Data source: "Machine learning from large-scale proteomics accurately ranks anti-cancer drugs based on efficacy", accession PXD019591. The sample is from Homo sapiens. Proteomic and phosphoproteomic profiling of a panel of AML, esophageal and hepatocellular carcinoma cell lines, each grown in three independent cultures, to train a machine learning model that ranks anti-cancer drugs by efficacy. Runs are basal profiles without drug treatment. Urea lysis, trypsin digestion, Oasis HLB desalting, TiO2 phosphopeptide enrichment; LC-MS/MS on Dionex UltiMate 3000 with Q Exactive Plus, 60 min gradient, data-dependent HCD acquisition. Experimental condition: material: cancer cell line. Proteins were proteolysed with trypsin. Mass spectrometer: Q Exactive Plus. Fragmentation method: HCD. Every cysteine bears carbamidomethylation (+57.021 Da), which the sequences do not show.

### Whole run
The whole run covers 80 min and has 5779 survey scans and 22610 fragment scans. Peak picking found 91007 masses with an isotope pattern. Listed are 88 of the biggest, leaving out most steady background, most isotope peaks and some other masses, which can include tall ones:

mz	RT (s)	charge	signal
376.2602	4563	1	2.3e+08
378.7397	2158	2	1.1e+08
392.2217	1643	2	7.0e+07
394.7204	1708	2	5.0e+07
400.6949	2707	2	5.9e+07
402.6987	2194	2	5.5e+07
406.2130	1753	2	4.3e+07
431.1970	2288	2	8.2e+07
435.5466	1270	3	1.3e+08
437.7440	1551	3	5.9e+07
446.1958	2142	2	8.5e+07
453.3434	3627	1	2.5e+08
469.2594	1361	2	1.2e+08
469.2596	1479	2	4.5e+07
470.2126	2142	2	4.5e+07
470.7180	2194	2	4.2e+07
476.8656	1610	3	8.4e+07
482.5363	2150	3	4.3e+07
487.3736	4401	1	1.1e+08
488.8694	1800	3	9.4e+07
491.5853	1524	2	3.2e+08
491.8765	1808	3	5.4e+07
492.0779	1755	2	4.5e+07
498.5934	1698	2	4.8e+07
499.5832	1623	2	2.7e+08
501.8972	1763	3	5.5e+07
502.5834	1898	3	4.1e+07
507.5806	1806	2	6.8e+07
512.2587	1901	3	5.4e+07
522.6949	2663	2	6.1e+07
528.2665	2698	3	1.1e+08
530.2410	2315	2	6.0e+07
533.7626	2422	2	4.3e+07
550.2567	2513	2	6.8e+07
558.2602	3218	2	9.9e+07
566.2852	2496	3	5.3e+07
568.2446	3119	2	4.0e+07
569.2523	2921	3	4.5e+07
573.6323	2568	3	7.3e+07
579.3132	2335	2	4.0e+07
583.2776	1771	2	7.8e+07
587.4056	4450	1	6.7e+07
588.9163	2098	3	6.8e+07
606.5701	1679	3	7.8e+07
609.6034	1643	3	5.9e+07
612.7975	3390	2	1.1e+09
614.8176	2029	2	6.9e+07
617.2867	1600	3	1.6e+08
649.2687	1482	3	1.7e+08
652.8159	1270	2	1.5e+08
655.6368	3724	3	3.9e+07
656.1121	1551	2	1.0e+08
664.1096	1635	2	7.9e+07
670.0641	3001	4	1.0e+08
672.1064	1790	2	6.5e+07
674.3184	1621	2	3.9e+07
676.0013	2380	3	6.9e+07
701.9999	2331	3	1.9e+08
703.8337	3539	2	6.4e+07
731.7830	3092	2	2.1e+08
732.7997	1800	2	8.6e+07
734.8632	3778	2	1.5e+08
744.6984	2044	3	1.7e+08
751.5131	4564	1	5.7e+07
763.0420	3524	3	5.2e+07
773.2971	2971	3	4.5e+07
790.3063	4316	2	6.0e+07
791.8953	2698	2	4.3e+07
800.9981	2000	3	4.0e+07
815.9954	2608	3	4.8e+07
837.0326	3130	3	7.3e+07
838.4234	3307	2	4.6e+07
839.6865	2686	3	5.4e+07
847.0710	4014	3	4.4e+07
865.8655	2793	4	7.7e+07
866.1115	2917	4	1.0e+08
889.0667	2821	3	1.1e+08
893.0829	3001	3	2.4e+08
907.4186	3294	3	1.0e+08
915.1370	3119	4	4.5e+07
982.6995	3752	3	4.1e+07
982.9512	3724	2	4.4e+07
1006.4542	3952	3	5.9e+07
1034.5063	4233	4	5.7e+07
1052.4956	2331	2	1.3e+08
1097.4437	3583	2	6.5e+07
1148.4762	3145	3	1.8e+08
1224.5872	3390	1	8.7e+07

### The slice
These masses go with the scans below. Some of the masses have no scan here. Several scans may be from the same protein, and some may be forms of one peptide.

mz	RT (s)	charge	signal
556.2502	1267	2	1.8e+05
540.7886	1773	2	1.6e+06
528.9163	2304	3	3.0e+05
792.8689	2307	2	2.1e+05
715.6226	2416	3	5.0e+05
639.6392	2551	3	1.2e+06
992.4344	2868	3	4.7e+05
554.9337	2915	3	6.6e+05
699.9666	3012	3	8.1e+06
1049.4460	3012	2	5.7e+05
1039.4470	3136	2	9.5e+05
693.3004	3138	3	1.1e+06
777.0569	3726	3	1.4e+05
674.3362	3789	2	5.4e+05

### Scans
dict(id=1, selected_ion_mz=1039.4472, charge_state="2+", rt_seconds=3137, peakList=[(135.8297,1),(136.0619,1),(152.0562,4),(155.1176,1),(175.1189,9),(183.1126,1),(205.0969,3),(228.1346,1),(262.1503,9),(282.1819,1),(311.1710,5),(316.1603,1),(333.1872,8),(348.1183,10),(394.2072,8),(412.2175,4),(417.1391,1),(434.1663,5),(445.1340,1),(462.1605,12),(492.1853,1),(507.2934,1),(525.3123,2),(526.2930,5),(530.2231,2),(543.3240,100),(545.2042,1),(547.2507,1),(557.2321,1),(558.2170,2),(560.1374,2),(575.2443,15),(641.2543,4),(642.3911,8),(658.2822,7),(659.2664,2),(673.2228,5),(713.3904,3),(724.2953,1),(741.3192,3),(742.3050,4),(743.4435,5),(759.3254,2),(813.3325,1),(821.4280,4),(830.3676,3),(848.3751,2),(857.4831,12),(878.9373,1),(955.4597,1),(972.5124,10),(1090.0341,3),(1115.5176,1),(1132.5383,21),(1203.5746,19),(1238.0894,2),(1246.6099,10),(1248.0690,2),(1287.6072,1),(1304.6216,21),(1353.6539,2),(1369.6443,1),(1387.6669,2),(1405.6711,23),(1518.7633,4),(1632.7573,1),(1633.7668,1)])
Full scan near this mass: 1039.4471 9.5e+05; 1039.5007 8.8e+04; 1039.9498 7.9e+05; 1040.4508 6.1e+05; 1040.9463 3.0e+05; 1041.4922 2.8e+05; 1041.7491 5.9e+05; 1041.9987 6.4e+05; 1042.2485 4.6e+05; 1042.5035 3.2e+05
Peak labels: 175.1189 y1 +R | 262.1503 y2 +S | 333.1872 y3 +A | 543.3240 y5 +PL | 642.3911 y6 +V | 743.4435 y7 +T | 857.4831 y8 +N | 972.5124 y9 +D | 1132.5383 y10 +C | 1203.5746 y11 +A | 1304.6216 y12 +T | 1405.6711 y13 +T | 1518.7633 y14 +L | 560.1374 b4 | 673.2228 b5 +L | 316.1603 y3-NH3 | 525.3123 y5-H2O | 526.2930 y5-NH3 | 1115.5176 y10-NH3 | 1287.6072 y12-NH3 | 1387.6669 y13-H2O | 348.1183 b3-H3PO4 | 462.1605 b4-H3PO4 | 575.2443 b5-H3PO4 | 848.3751 b8-H3PO4 | 228.1346 internal NL | 282.1819 internal PLA | 412.2175 internal NTVP | 434.1663 internal TTAC
ID: S[+79.9663]YDNLTTACDNTVPLASR, firm, 99%

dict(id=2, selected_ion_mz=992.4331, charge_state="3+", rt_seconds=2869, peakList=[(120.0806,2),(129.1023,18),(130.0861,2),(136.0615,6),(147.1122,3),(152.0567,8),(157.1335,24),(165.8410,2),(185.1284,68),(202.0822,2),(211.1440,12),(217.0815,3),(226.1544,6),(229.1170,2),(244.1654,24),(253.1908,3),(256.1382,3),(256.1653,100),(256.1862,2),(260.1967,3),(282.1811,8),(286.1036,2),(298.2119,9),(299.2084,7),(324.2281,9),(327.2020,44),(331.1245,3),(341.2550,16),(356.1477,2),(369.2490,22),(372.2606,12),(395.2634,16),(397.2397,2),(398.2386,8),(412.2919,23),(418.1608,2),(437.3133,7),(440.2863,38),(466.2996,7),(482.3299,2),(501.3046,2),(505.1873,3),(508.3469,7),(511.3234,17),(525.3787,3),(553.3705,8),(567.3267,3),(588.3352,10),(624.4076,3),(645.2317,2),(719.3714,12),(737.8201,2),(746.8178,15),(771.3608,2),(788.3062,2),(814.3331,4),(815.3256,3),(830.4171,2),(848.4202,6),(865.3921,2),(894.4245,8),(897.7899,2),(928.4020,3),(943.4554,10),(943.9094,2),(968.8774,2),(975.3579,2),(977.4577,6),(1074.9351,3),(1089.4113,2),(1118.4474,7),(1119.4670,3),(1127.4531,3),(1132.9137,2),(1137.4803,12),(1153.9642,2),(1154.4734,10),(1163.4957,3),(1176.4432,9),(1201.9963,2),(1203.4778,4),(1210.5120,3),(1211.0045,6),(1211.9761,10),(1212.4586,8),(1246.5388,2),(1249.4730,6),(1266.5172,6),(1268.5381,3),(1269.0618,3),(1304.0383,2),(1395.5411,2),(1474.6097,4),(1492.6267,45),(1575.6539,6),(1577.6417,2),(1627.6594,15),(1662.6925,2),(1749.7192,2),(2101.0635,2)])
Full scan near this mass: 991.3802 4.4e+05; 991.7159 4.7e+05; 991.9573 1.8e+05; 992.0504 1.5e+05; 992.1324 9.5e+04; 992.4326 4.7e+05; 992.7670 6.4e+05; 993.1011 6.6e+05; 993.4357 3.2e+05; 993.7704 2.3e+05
Peak labels: 147.1122 y1 +K | 244.1654 y2 +P | 372.2606 y3 +K | 501.3046 y4 +E | 588.3352 y5 +S | 719.3714 y6 +M | 848.4202 y7 +E | 977.4577 y8 +E | 1137.4803 y9 +C | 1266.5172 y10 +E | 1492.6267 y12 +PE | 746.8178 y12 2+ | 1089.4113 y18 2+ | 1176.4432 y20 2+ +SS | 1211.9761 y21 2+ +A | 1304.0383 y23 2+ +AL | 185.1284 b2 +LA | 256.1653 b3 +A | 369.2490 b4 +L | 440.2863 b5 +A | 553.3705 b6 +L | 624.4076 b7 +A | 129.1023 y1-H2O | 130.0861 y1-NH3 | 226.1544 y2-H2O | 830.4171 y7-H2O | 1119.4670 y9-H2O | 1474.6097 y12-H2O | 737.8201 y12-H2O 2+ | 1575.6539 y13-H3PO4 | 1662.6925 y14-H3PO4 | 1749.7192 y15-H3PO4 | 1127.4531 y20-H3PO4 2+ | 157.1335 a2 | 341.2550 a4 | 412.2919 a5 | 525.3787 a6 | 202.0822 internal NS | 217.0815 internal SE | 298.2119 internal LAL | 327.2020 internal AALA | 331.1245 internal SEN | 356.1477 internal PEE
ID: LAALALASSENSSST[+79.9663]PEECEEMSEKPK, tentative, 55%; else LAALALASSENSS[+79.9663]STPEECEEMSEKPK, speculative, 15%; else LAALALASSENS[+79.9663]SSTPEECEEMSEKPK, speculative, 10%; else LAALALASSENSSS[+79.9663]TPEECEEMSEKPK, speculative, 10%
The site of the modification is ambiguous.

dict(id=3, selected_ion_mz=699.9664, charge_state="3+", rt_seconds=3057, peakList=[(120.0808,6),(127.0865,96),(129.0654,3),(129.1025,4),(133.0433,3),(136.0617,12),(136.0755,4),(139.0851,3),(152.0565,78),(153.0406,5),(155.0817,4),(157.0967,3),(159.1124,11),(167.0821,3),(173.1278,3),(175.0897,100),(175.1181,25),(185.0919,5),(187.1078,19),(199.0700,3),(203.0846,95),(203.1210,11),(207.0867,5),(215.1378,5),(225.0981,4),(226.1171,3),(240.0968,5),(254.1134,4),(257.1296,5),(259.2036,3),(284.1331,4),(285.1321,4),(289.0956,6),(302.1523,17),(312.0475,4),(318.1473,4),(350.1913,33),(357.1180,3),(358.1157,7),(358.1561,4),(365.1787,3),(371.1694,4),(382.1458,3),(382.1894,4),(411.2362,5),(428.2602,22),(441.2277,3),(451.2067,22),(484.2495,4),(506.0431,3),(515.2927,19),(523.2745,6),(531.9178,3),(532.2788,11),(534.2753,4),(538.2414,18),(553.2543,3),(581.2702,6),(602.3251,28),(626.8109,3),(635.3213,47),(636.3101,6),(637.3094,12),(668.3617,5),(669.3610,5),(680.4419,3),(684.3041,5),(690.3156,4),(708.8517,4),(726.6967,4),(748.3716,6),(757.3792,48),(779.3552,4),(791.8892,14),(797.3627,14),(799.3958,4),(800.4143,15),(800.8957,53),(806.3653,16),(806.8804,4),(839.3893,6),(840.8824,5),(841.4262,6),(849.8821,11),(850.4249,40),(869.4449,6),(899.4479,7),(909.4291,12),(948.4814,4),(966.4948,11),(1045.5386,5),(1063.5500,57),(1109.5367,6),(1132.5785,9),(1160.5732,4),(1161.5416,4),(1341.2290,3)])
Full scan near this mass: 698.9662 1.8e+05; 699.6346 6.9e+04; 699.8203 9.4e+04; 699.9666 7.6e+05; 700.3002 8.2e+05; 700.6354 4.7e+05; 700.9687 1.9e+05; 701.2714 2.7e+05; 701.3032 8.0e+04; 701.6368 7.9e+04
Peak labels: 175.1181 y1 +R | 428.2602 y4 +PGV | 515.2927 y5 +S | 602.3251 y6 +S | 350.1913 y7 2+ +P | 800.4143 y8 +T | 581.2702 y11 2+ +PPS[+79.9663] | 203.0846 b2 +AM | 302.1523 b3 +V | 411.2362 y4-NH3 | 869.4449 y9-H3PO4 | 966.4948 y10-H3PO4 | 1063.5500 y11-H3PO4 | 532.2788 y11-H3PO4 2+ | 684.3041 y13-H3PO4 2+ | 806.3653 y15-H3PO4 2+ | 849.8821 y16-H3PO4 2+ | 371.1694 b4-H2O | 839.3893 b8-H3PO4 | 175.0897 a2 | 318.1473 internal MVS | 382.1894 internal PFH | 120.0808 immonium F
ID: AMVSPFHS[+79.9663]PPS[+79.9663]TPSSPGVR, good, 90%; else AMVSPFHS[+79.9663]PPST[+79.9663]PSSPGVR, speculative, 5%
The site of the modification is ambiguous.

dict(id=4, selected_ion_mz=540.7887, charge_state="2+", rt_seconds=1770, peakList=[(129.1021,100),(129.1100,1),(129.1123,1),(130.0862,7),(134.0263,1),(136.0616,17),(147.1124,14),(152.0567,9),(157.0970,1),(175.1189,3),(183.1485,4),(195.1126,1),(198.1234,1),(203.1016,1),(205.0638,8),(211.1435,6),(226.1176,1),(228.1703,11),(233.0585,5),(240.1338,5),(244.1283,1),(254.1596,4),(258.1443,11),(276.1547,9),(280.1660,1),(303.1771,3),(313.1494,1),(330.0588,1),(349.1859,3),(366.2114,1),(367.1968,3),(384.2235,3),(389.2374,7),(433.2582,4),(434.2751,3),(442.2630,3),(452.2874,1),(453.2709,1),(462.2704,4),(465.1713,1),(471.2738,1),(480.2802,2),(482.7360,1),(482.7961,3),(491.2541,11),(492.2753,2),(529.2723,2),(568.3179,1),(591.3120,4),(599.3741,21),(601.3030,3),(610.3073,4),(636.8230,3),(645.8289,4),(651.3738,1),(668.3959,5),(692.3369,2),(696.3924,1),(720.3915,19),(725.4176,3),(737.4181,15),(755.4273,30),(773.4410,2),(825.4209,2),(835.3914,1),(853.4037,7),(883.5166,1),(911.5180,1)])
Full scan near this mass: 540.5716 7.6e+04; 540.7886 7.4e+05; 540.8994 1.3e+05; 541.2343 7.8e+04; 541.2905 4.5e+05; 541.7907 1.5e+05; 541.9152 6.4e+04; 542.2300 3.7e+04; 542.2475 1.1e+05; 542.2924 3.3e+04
Peak labels: 147.1124 y1 +K | 276.1547 y2 +E | 389.2374 y3 +I | 599.3741 y5 +PL | 853.4037 y7 +SS[+79.9663] | 491.2541 y8 2+ +K | 228.1703 b2 +VK | 692.3369 b6 | 129.1021 y1-H2O | 130.0862 y1-NH3 | 258.1443 y2-H2O | 668.3959 y6-H3PO4 | 755.4273 y7-H3PO4 | 835.3914 y7-H2O | 883.5166 y8-H3PO4 | 442.2630 y8-H3PO4 2+ | 482.7360 y8-NH3 2+ | 211.1435 b2-NH3 | 384.2235 b4-H3PO4 | 465.1713 b4-NH3 | 453.2709 internal PLIE
ID: VKSS[+79.9663]PLIEK, good, 95%

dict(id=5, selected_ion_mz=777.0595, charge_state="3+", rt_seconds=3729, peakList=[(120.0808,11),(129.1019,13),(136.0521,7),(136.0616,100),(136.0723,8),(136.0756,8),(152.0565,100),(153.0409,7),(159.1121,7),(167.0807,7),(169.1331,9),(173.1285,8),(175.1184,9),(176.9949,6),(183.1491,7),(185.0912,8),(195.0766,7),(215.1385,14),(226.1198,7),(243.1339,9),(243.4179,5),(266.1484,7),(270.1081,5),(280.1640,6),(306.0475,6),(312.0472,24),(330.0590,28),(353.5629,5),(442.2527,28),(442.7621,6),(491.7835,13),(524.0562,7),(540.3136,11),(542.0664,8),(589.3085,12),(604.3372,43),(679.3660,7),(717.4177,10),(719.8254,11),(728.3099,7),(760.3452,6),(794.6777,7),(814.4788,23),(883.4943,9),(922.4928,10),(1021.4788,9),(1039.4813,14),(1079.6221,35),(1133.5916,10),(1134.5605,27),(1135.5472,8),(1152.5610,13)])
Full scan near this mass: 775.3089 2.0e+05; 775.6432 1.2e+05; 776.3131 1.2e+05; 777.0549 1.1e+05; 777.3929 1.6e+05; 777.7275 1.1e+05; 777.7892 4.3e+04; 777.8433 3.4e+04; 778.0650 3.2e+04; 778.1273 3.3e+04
Peak labels: 175.1184 y1 +R | 604.3372 y6 | 717.4177 y7 +L | 814.4788 y8 +P | 589.3085 y11 2+ +PVS[+79.9663] | 243.1339 b2 +LE | 1039.4813 b9 | 1152.5610 b10 +L | 883.4943 y9-H3PO4 | 442.2527 y9-H3PO4 2+ | 491.7835 y10-H3PO4 2+ | 1079.6221 y11-H3PO4 | 540.3136 y11-H3PO4 2+ | 1021.4788 b9-H2O | 1134.5605 b10-H2O | 215.1385 a2
ID: LELGLHECSLPVS[+79.9663]PLGSIATR, good, 90%

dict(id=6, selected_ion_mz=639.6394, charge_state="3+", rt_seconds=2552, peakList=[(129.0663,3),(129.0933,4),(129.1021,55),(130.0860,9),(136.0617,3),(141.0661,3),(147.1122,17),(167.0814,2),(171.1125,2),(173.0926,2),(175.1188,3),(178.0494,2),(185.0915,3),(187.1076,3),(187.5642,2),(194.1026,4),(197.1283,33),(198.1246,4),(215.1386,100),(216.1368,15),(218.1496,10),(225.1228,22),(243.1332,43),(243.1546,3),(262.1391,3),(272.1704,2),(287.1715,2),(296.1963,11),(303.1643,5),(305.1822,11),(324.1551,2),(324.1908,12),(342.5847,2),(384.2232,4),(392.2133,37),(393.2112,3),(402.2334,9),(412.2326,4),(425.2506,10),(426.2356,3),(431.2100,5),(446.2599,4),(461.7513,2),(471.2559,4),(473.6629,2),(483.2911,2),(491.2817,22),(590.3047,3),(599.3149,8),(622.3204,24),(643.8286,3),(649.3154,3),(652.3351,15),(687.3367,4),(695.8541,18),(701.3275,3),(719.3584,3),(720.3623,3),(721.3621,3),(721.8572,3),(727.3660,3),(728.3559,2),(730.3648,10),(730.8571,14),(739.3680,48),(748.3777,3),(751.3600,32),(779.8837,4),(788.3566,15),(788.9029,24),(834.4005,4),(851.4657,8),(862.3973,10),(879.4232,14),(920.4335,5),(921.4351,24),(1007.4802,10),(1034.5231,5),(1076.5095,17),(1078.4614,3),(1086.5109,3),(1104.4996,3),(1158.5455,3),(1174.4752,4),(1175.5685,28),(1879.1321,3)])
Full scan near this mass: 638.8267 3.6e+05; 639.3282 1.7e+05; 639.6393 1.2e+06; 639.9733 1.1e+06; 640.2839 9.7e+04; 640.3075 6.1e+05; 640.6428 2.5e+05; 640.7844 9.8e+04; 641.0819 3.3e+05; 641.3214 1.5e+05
Peak labels: 147.1122 y1 +K | 218.1496 y2 +A | 305.1822 y3 +S | 392.2133 y4 +S | 491.2817 y5 +V | 622.3204 y6 +M | 751.3600 y7 +E | 879.4232 y8 +Q | 1007.4802 y10 +GA | 1174.4752 y11 +S[+79.9663] | 701.3275 y13 2+ +KV | 788.3566 y15 2+ +SS | 243.1332 b2 +EL | 129.1021 y1-H2O | 130.0860 y1-NH3 | 287.1715 y3-H2O | 862.3973 y8-NH3 | 431.2100 y8-H2O 2+ | 1076.5095 y11-H3PO4 | 1175.5685 y12-H3PO4 | 652.3351 y13-H3PO4 2+ | 695.8541 y14-H3PO4 2+ | 739.3680 y15-H3PO4 2+ | 788.9029 y16-H3PO4 2+ | 225.1228 b2-H2O | 324.1908 b3-H2O | 215.1386 a2 | 129.0663 internal GA | 187.1076 internal VS | 303.1643 internal SSK | 402.2334 internal VSSK
ID: ELVSSKVS[+79.9663]GAQEMVSSAK, firm, 99%

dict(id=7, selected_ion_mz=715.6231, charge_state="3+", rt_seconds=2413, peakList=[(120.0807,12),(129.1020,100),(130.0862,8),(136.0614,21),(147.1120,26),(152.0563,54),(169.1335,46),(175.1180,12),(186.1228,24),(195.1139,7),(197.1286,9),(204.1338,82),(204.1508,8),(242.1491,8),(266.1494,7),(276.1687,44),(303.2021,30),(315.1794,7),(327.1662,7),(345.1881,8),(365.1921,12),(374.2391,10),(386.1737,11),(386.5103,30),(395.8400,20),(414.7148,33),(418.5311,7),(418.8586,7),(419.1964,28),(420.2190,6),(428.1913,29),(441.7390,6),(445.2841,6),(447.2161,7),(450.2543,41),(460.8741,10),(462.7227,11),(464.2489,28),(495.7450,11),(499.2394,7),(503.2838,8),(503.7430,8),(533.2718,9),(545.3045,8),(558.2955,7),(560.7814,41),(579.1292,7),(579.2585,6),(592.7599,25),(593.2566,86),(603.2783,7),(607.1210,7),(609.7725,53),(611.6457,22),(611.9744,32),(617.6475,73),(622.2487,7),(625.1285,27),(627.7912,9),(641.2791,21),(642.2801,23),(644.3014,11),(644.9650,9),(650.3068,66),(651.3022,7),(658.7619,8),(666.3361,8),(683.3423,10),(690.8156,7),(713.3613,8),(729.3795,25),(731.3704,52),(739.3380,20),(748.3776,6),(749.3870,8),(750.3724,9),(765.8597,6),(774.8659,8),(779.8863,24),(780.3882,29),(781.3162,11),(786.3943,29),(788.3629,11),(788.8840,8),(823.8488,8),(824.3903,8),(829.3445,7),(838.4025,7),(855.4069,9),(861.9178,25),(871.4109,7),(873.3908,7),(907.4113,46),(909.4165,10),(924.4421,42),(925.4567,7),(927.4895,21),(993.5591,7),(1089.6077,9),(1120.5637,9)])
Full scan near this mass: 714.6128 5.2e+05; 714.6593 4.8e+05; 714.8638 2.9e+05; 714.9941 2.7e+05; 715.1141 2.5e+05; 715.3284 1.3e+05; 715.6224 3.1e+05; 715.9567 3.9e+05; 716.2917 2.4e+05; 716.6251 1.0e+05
Peak labels: 147.1120 y1 +K | 204.1338 y2 +G | 303.2021 y3 +V | 374.2391 y4 +A | 503.2838 y5 +E | 729.3795 y7 +PE | 365.1921 y7 2+ | 786.3943 y8 +G | 658.7619 y12 2+ | 276.1687 b2 +KF | 829.3445 b6 | 129.1020 y1-H2O | 130.0862 y1-NH3 | 186.1228 y2-H2O | 855.4069 y9-H3PO4 | 609.7725 y12-H3PO4 2+ | 345.1881 b3-H3PO4 | 731.3704 b6-H3PO4 | 414.7148 b7-H3PO4 2+ | 927.4895 b8-H3PO4 | 464.2489 b8-H3PO4 2+ | 120.0807 immonium F
ID: KFS[+79.9663]KEEPVS[+79.9663]S[+79.9663]GPEEAVGK, good, 95%

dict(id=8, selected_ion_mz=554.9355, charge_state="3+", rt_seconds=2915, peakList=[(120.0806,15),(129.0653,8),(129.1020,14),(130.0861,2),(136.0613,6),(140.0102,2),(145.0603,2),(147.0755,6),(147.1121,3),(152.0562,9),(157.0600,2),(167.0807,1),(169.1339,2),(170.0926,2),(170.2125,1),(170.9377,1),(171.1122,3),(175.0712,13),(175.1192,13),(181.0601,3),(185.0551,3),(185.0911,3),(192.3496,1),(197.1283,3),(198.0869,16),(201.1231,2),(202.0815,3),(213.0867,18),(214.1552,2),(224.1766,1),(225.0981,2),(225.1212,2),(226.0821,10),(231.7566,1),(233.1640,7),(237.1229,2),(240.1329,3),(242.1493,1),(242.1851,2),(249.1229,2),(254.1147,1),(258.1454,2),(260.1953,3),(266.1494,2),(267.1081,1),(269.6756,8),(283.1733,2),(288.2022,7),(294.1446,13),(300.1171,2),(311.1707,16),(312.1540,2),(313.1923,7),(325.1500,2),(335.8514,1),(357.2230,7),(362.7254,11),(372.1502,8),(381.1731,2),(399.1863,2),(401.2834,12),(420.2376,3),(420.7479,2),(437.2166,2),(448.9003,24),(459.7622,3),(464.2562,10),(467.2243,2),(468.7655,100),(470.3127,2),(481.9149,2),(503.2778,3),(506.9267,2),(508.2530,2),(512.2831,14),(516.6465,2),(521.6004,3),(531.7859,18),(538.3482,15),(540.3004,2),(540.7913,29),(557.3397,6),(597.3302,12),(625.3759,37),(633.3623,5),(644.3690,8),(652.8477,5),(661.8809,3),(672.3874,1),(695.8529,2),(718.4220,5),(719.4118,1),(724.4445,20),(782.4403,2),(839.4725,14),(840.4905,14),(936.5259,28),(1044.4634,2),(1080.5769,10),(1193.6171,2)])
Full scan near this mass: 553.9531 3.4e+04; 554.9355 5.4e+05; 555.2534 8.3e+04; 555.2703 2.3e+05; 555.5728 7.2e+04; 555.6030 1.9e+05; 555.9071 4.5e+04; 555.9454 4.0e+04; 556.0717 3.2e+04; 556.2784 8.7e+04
Peak labels: 175.1192 y1 +R | 288.2022 y2 +I | 401.2834 y3 +L | 538.3482 y4 +H | 269.6756 y4 2+ | 625.3759 y5 +S | 313.1923 y5 2+ | 724.4445 y6 +V | 362.7254 y6 2+ | 839.4725 y7 +D | 420.2376 y7 2+ | 936.5259 y8 +P | 468.7655 y8 2+ | 512.2831 y9 2+ +S | 1080.5769 y10 +G | 540.7913 y10 2+ | 597.3302 y11 2+ +L | 175.0712 b2 +SS | 459.7622 y8-H2O 2+ | 503.2778 y9-H2O 2+ | 531.7859 y10-H2O 2+ | 652.8477 y12-NH3 2+ | 157.0600 b2-H2O | 372.1502 b4-H3PO4 | 695.8529 b14-H3PO4 2+ | 147.0755 a2 | 145.0603 internal GS | 167.0807 internal SP-H2O | 171.1122 internal LG | 185.0911 internal SP | 213.0867 internal PD | 214.1552 internal QL-CO | 225.0981 internal SH | 240.1329 internal LGS-H2O | 242.1493 internal QL | 258.1454 internal LGS | 300.1171 internal SPD | 312.1540 internal PDV | 399.1863 internal SPDV
ID: SSS[+79.9663]QLGSPDVSHLIR, fair, 65%; else SS[+79.9663]SQLGSPDVSHLIR, speculative, 20%; else S[+79.9663]SSQLGSPDVSHLIR, speculative, 15%
The site of the modification is ambiguous.

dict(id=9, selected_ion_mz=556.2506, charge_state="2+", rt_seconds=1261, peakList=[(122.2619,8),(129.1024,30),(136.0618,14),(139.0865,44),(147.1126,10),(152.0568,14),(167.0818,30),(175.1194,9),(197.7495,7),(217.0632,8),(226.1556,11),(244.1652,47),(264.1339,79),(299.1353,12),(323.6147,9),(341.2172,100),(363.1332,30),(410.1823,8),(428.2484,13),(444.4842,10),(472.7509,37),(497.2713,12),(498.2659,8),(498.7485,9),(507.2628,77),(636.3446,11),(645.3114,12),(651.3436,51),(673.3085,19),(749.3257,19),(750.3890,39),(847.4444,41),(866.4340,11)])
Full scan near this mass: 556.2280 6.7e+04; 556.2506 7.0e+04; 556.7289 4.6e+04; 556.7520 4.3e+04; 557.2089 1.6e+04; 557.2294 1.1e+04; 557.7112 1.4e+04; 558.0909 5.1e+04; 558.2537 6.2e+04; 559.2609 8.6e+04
Peak labels: 147.1126 y1 +K | 244.1652 y2 +P | 341.2172 y3 +P | 636.3446 y6 +ASH | 750.3890 y7 +N | 847.4444 y8 +P | 472.7509 y9 2+ +P | 129.1024 y1-H2O | 226.1556 y2-H2O | 167.0818 b2-H3PO4 | 264.1339 b3-H3PO4 | 673.3085 b7-H3PO4 | 507.2628 p-H3PO4 2+
ID: S[+79.9663]PPNASHPPK, firm, 99%

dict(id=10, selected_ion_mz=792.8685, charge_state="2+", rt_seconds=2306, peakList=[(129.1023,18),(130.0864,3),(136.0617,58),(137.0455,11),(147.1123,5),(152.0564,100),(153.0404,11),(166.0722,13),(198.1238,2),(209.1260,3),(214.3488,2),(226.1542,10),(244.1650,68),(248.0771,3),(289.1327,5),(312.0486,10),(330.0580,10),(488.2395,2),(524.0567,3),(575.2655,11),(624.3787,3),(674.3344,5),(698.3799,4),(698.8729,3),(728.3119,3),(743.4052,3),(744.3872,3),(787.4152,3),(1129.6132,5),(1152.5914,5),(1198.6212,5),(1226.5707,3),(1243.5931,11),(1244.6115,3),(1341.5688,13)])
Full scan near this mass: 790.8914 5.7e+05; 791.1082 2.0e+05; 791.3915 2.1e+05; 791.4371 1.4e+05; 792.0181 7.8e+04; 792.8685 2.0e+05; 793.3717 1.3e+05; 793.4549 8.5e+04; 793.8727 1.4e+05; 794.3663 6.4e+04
Peak labels: 147.1123 y1 +K | 244.1650 y2 +P | 488.2395 y4 +ED | 575.2655 y5 +S | 674.3344 y6 +V | 787.4152 y7 +L | 1129.6132 y10 +TQL | 289.1327 b2 +KC | 1341.5688 b11 | 129.1023 y1-H2O | 130.0864 y1-NH3 | 226.1542 y2-H2O | 1198.6212 y11-H3PO4 | 1243.5931 b11-H3PO4
ID: KCS[+79.9663]TQLLVSEDPK, good, 90%; else KCST[+79.9663]QLLVSEDPK, speculative, 10%
The site of the modification is ambiguous.

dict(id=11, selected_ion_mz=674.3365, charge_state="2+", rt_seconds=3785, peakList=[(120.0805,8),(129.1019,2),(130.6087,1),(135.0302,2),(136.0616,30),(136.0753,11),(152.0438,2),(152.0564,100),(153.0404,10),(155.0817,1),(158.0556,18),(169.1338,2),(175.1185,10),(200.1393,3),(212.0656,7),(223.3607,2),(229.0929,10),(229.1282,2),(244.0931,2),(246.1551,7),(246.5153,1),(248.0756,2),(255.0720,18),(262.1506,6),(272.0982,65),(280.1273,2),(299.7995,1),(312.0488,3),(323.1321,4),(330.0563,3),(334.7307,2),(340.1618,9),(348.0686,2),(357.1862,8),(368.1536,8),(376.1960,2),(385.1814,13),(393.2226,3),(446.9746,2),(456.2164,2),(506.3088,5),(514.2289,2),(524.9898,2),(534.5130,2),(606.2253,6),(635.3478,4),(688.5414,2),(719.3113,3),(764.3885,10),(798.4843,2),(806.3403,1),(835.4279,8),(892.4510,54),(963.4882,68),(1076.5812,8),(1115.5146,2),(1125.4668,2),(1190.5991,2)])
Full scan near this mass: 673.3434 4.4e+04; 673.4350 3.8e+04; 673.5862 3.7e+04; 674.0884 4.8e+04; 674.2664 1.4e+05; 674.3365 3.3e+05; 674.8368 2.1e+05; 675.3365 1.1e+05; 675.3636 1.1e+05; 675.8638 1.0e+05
Peak labels: 175.1185 y1 +R | 246.1551 y2 +A | 393.2226 y3 +F | 506.3088 y4 +L | 635.3478 y5 +E | 764.3885 y6 +E | 835.4279 y7 +A | 892.4510 y8 +G | 963.4882 y9 +A | 1076.5812 y10 +L | 1190.5991 y11 +N | 158.0556 b1 +[+43.0058]-N | 272.0982 b2 +N | 385.1814 b3 +L | 456.2164 b4 +A | 229.1282 y2-NH3 | 376.1960 y3-NH3 | 255.0720 b2-NH3 | 368.1536 b3-NH3 | 357.1862 a3 | 120.0805 immonium F
ID: [+43.0058]-NNLAGAEELFAR, good, 85%; else something unlisted, speculative, 15%

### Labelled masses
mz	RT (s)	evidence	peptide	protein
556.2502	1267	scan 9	S[+79.9663]PPNASHPPK	RCSD1
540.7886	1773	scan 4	VKSS[+79.9663]PLIEK	RCSD1
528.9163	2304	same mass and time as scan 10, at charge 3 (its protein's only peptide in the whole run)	KCS[+79.9663]TQLLVSEDPK (site uncertain)	CNST (rests on one peptide)
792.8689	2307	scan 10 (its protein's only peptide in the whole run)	KCS[+79.9663]TQLLVSEDPK (site uncertain)	CNST (rests on one peptide)
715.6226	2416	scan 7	KFS[+79.9663]KEEPVS[+79.9663]S[+79.9663]GPEEAVGK	NOP56
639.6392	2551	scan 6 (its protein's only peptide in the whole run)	ELVSSKVS[+79.9663]GAQEMVSSAK	PLIN3 (rests on one peptide)
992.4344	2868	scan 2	LAALALASSENSSST[+79.9663]PEECEEMSEKPK (site uncertain)	NOP56
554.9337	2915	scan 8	SSS[+79.9663]QLGSPDVSHLIR (site uncertain)	TANC2
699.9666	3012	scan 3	AMVSPFHS[+79.9663]PPS[+79.9663]TPSSPGVR (site uncertain)	RCSD1
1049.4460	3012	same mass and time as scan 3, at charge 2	AMVSPFHS[+79.9663]PPS[+79.9663]TPSSPGVR (site uncertain)	RCSD1
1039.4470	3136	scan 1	S[+79.9663]YDNLTTACDNTVPLASR	MTMR3
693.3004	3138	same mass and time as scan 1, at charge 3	S[+79.9663]YDNLTTACDNTVPLASR	MTMR3
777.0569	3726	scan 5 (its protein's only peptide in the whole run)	LELGLHECSLPVS[+79.9663]PLGSIATR	CEP63 (or a close relative) (rests on one peptide)
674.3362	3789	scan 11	[+43.0058]-NNLAGAEELFAR	CLTC

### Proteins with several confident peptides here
- Scans 2 and 7: 2 peptides of Nucleolar protein 56 (NOP56, O00567). These scans cover residues 454-480 and 561-578 of its 594 residues.
- Scans 3, 4 and 9: 3 peptides of CapZ-interacting protein (RCSD1, Q6JBY9). These scans cover residues 68-77, 80-88 and 113-131 of its 416 residues.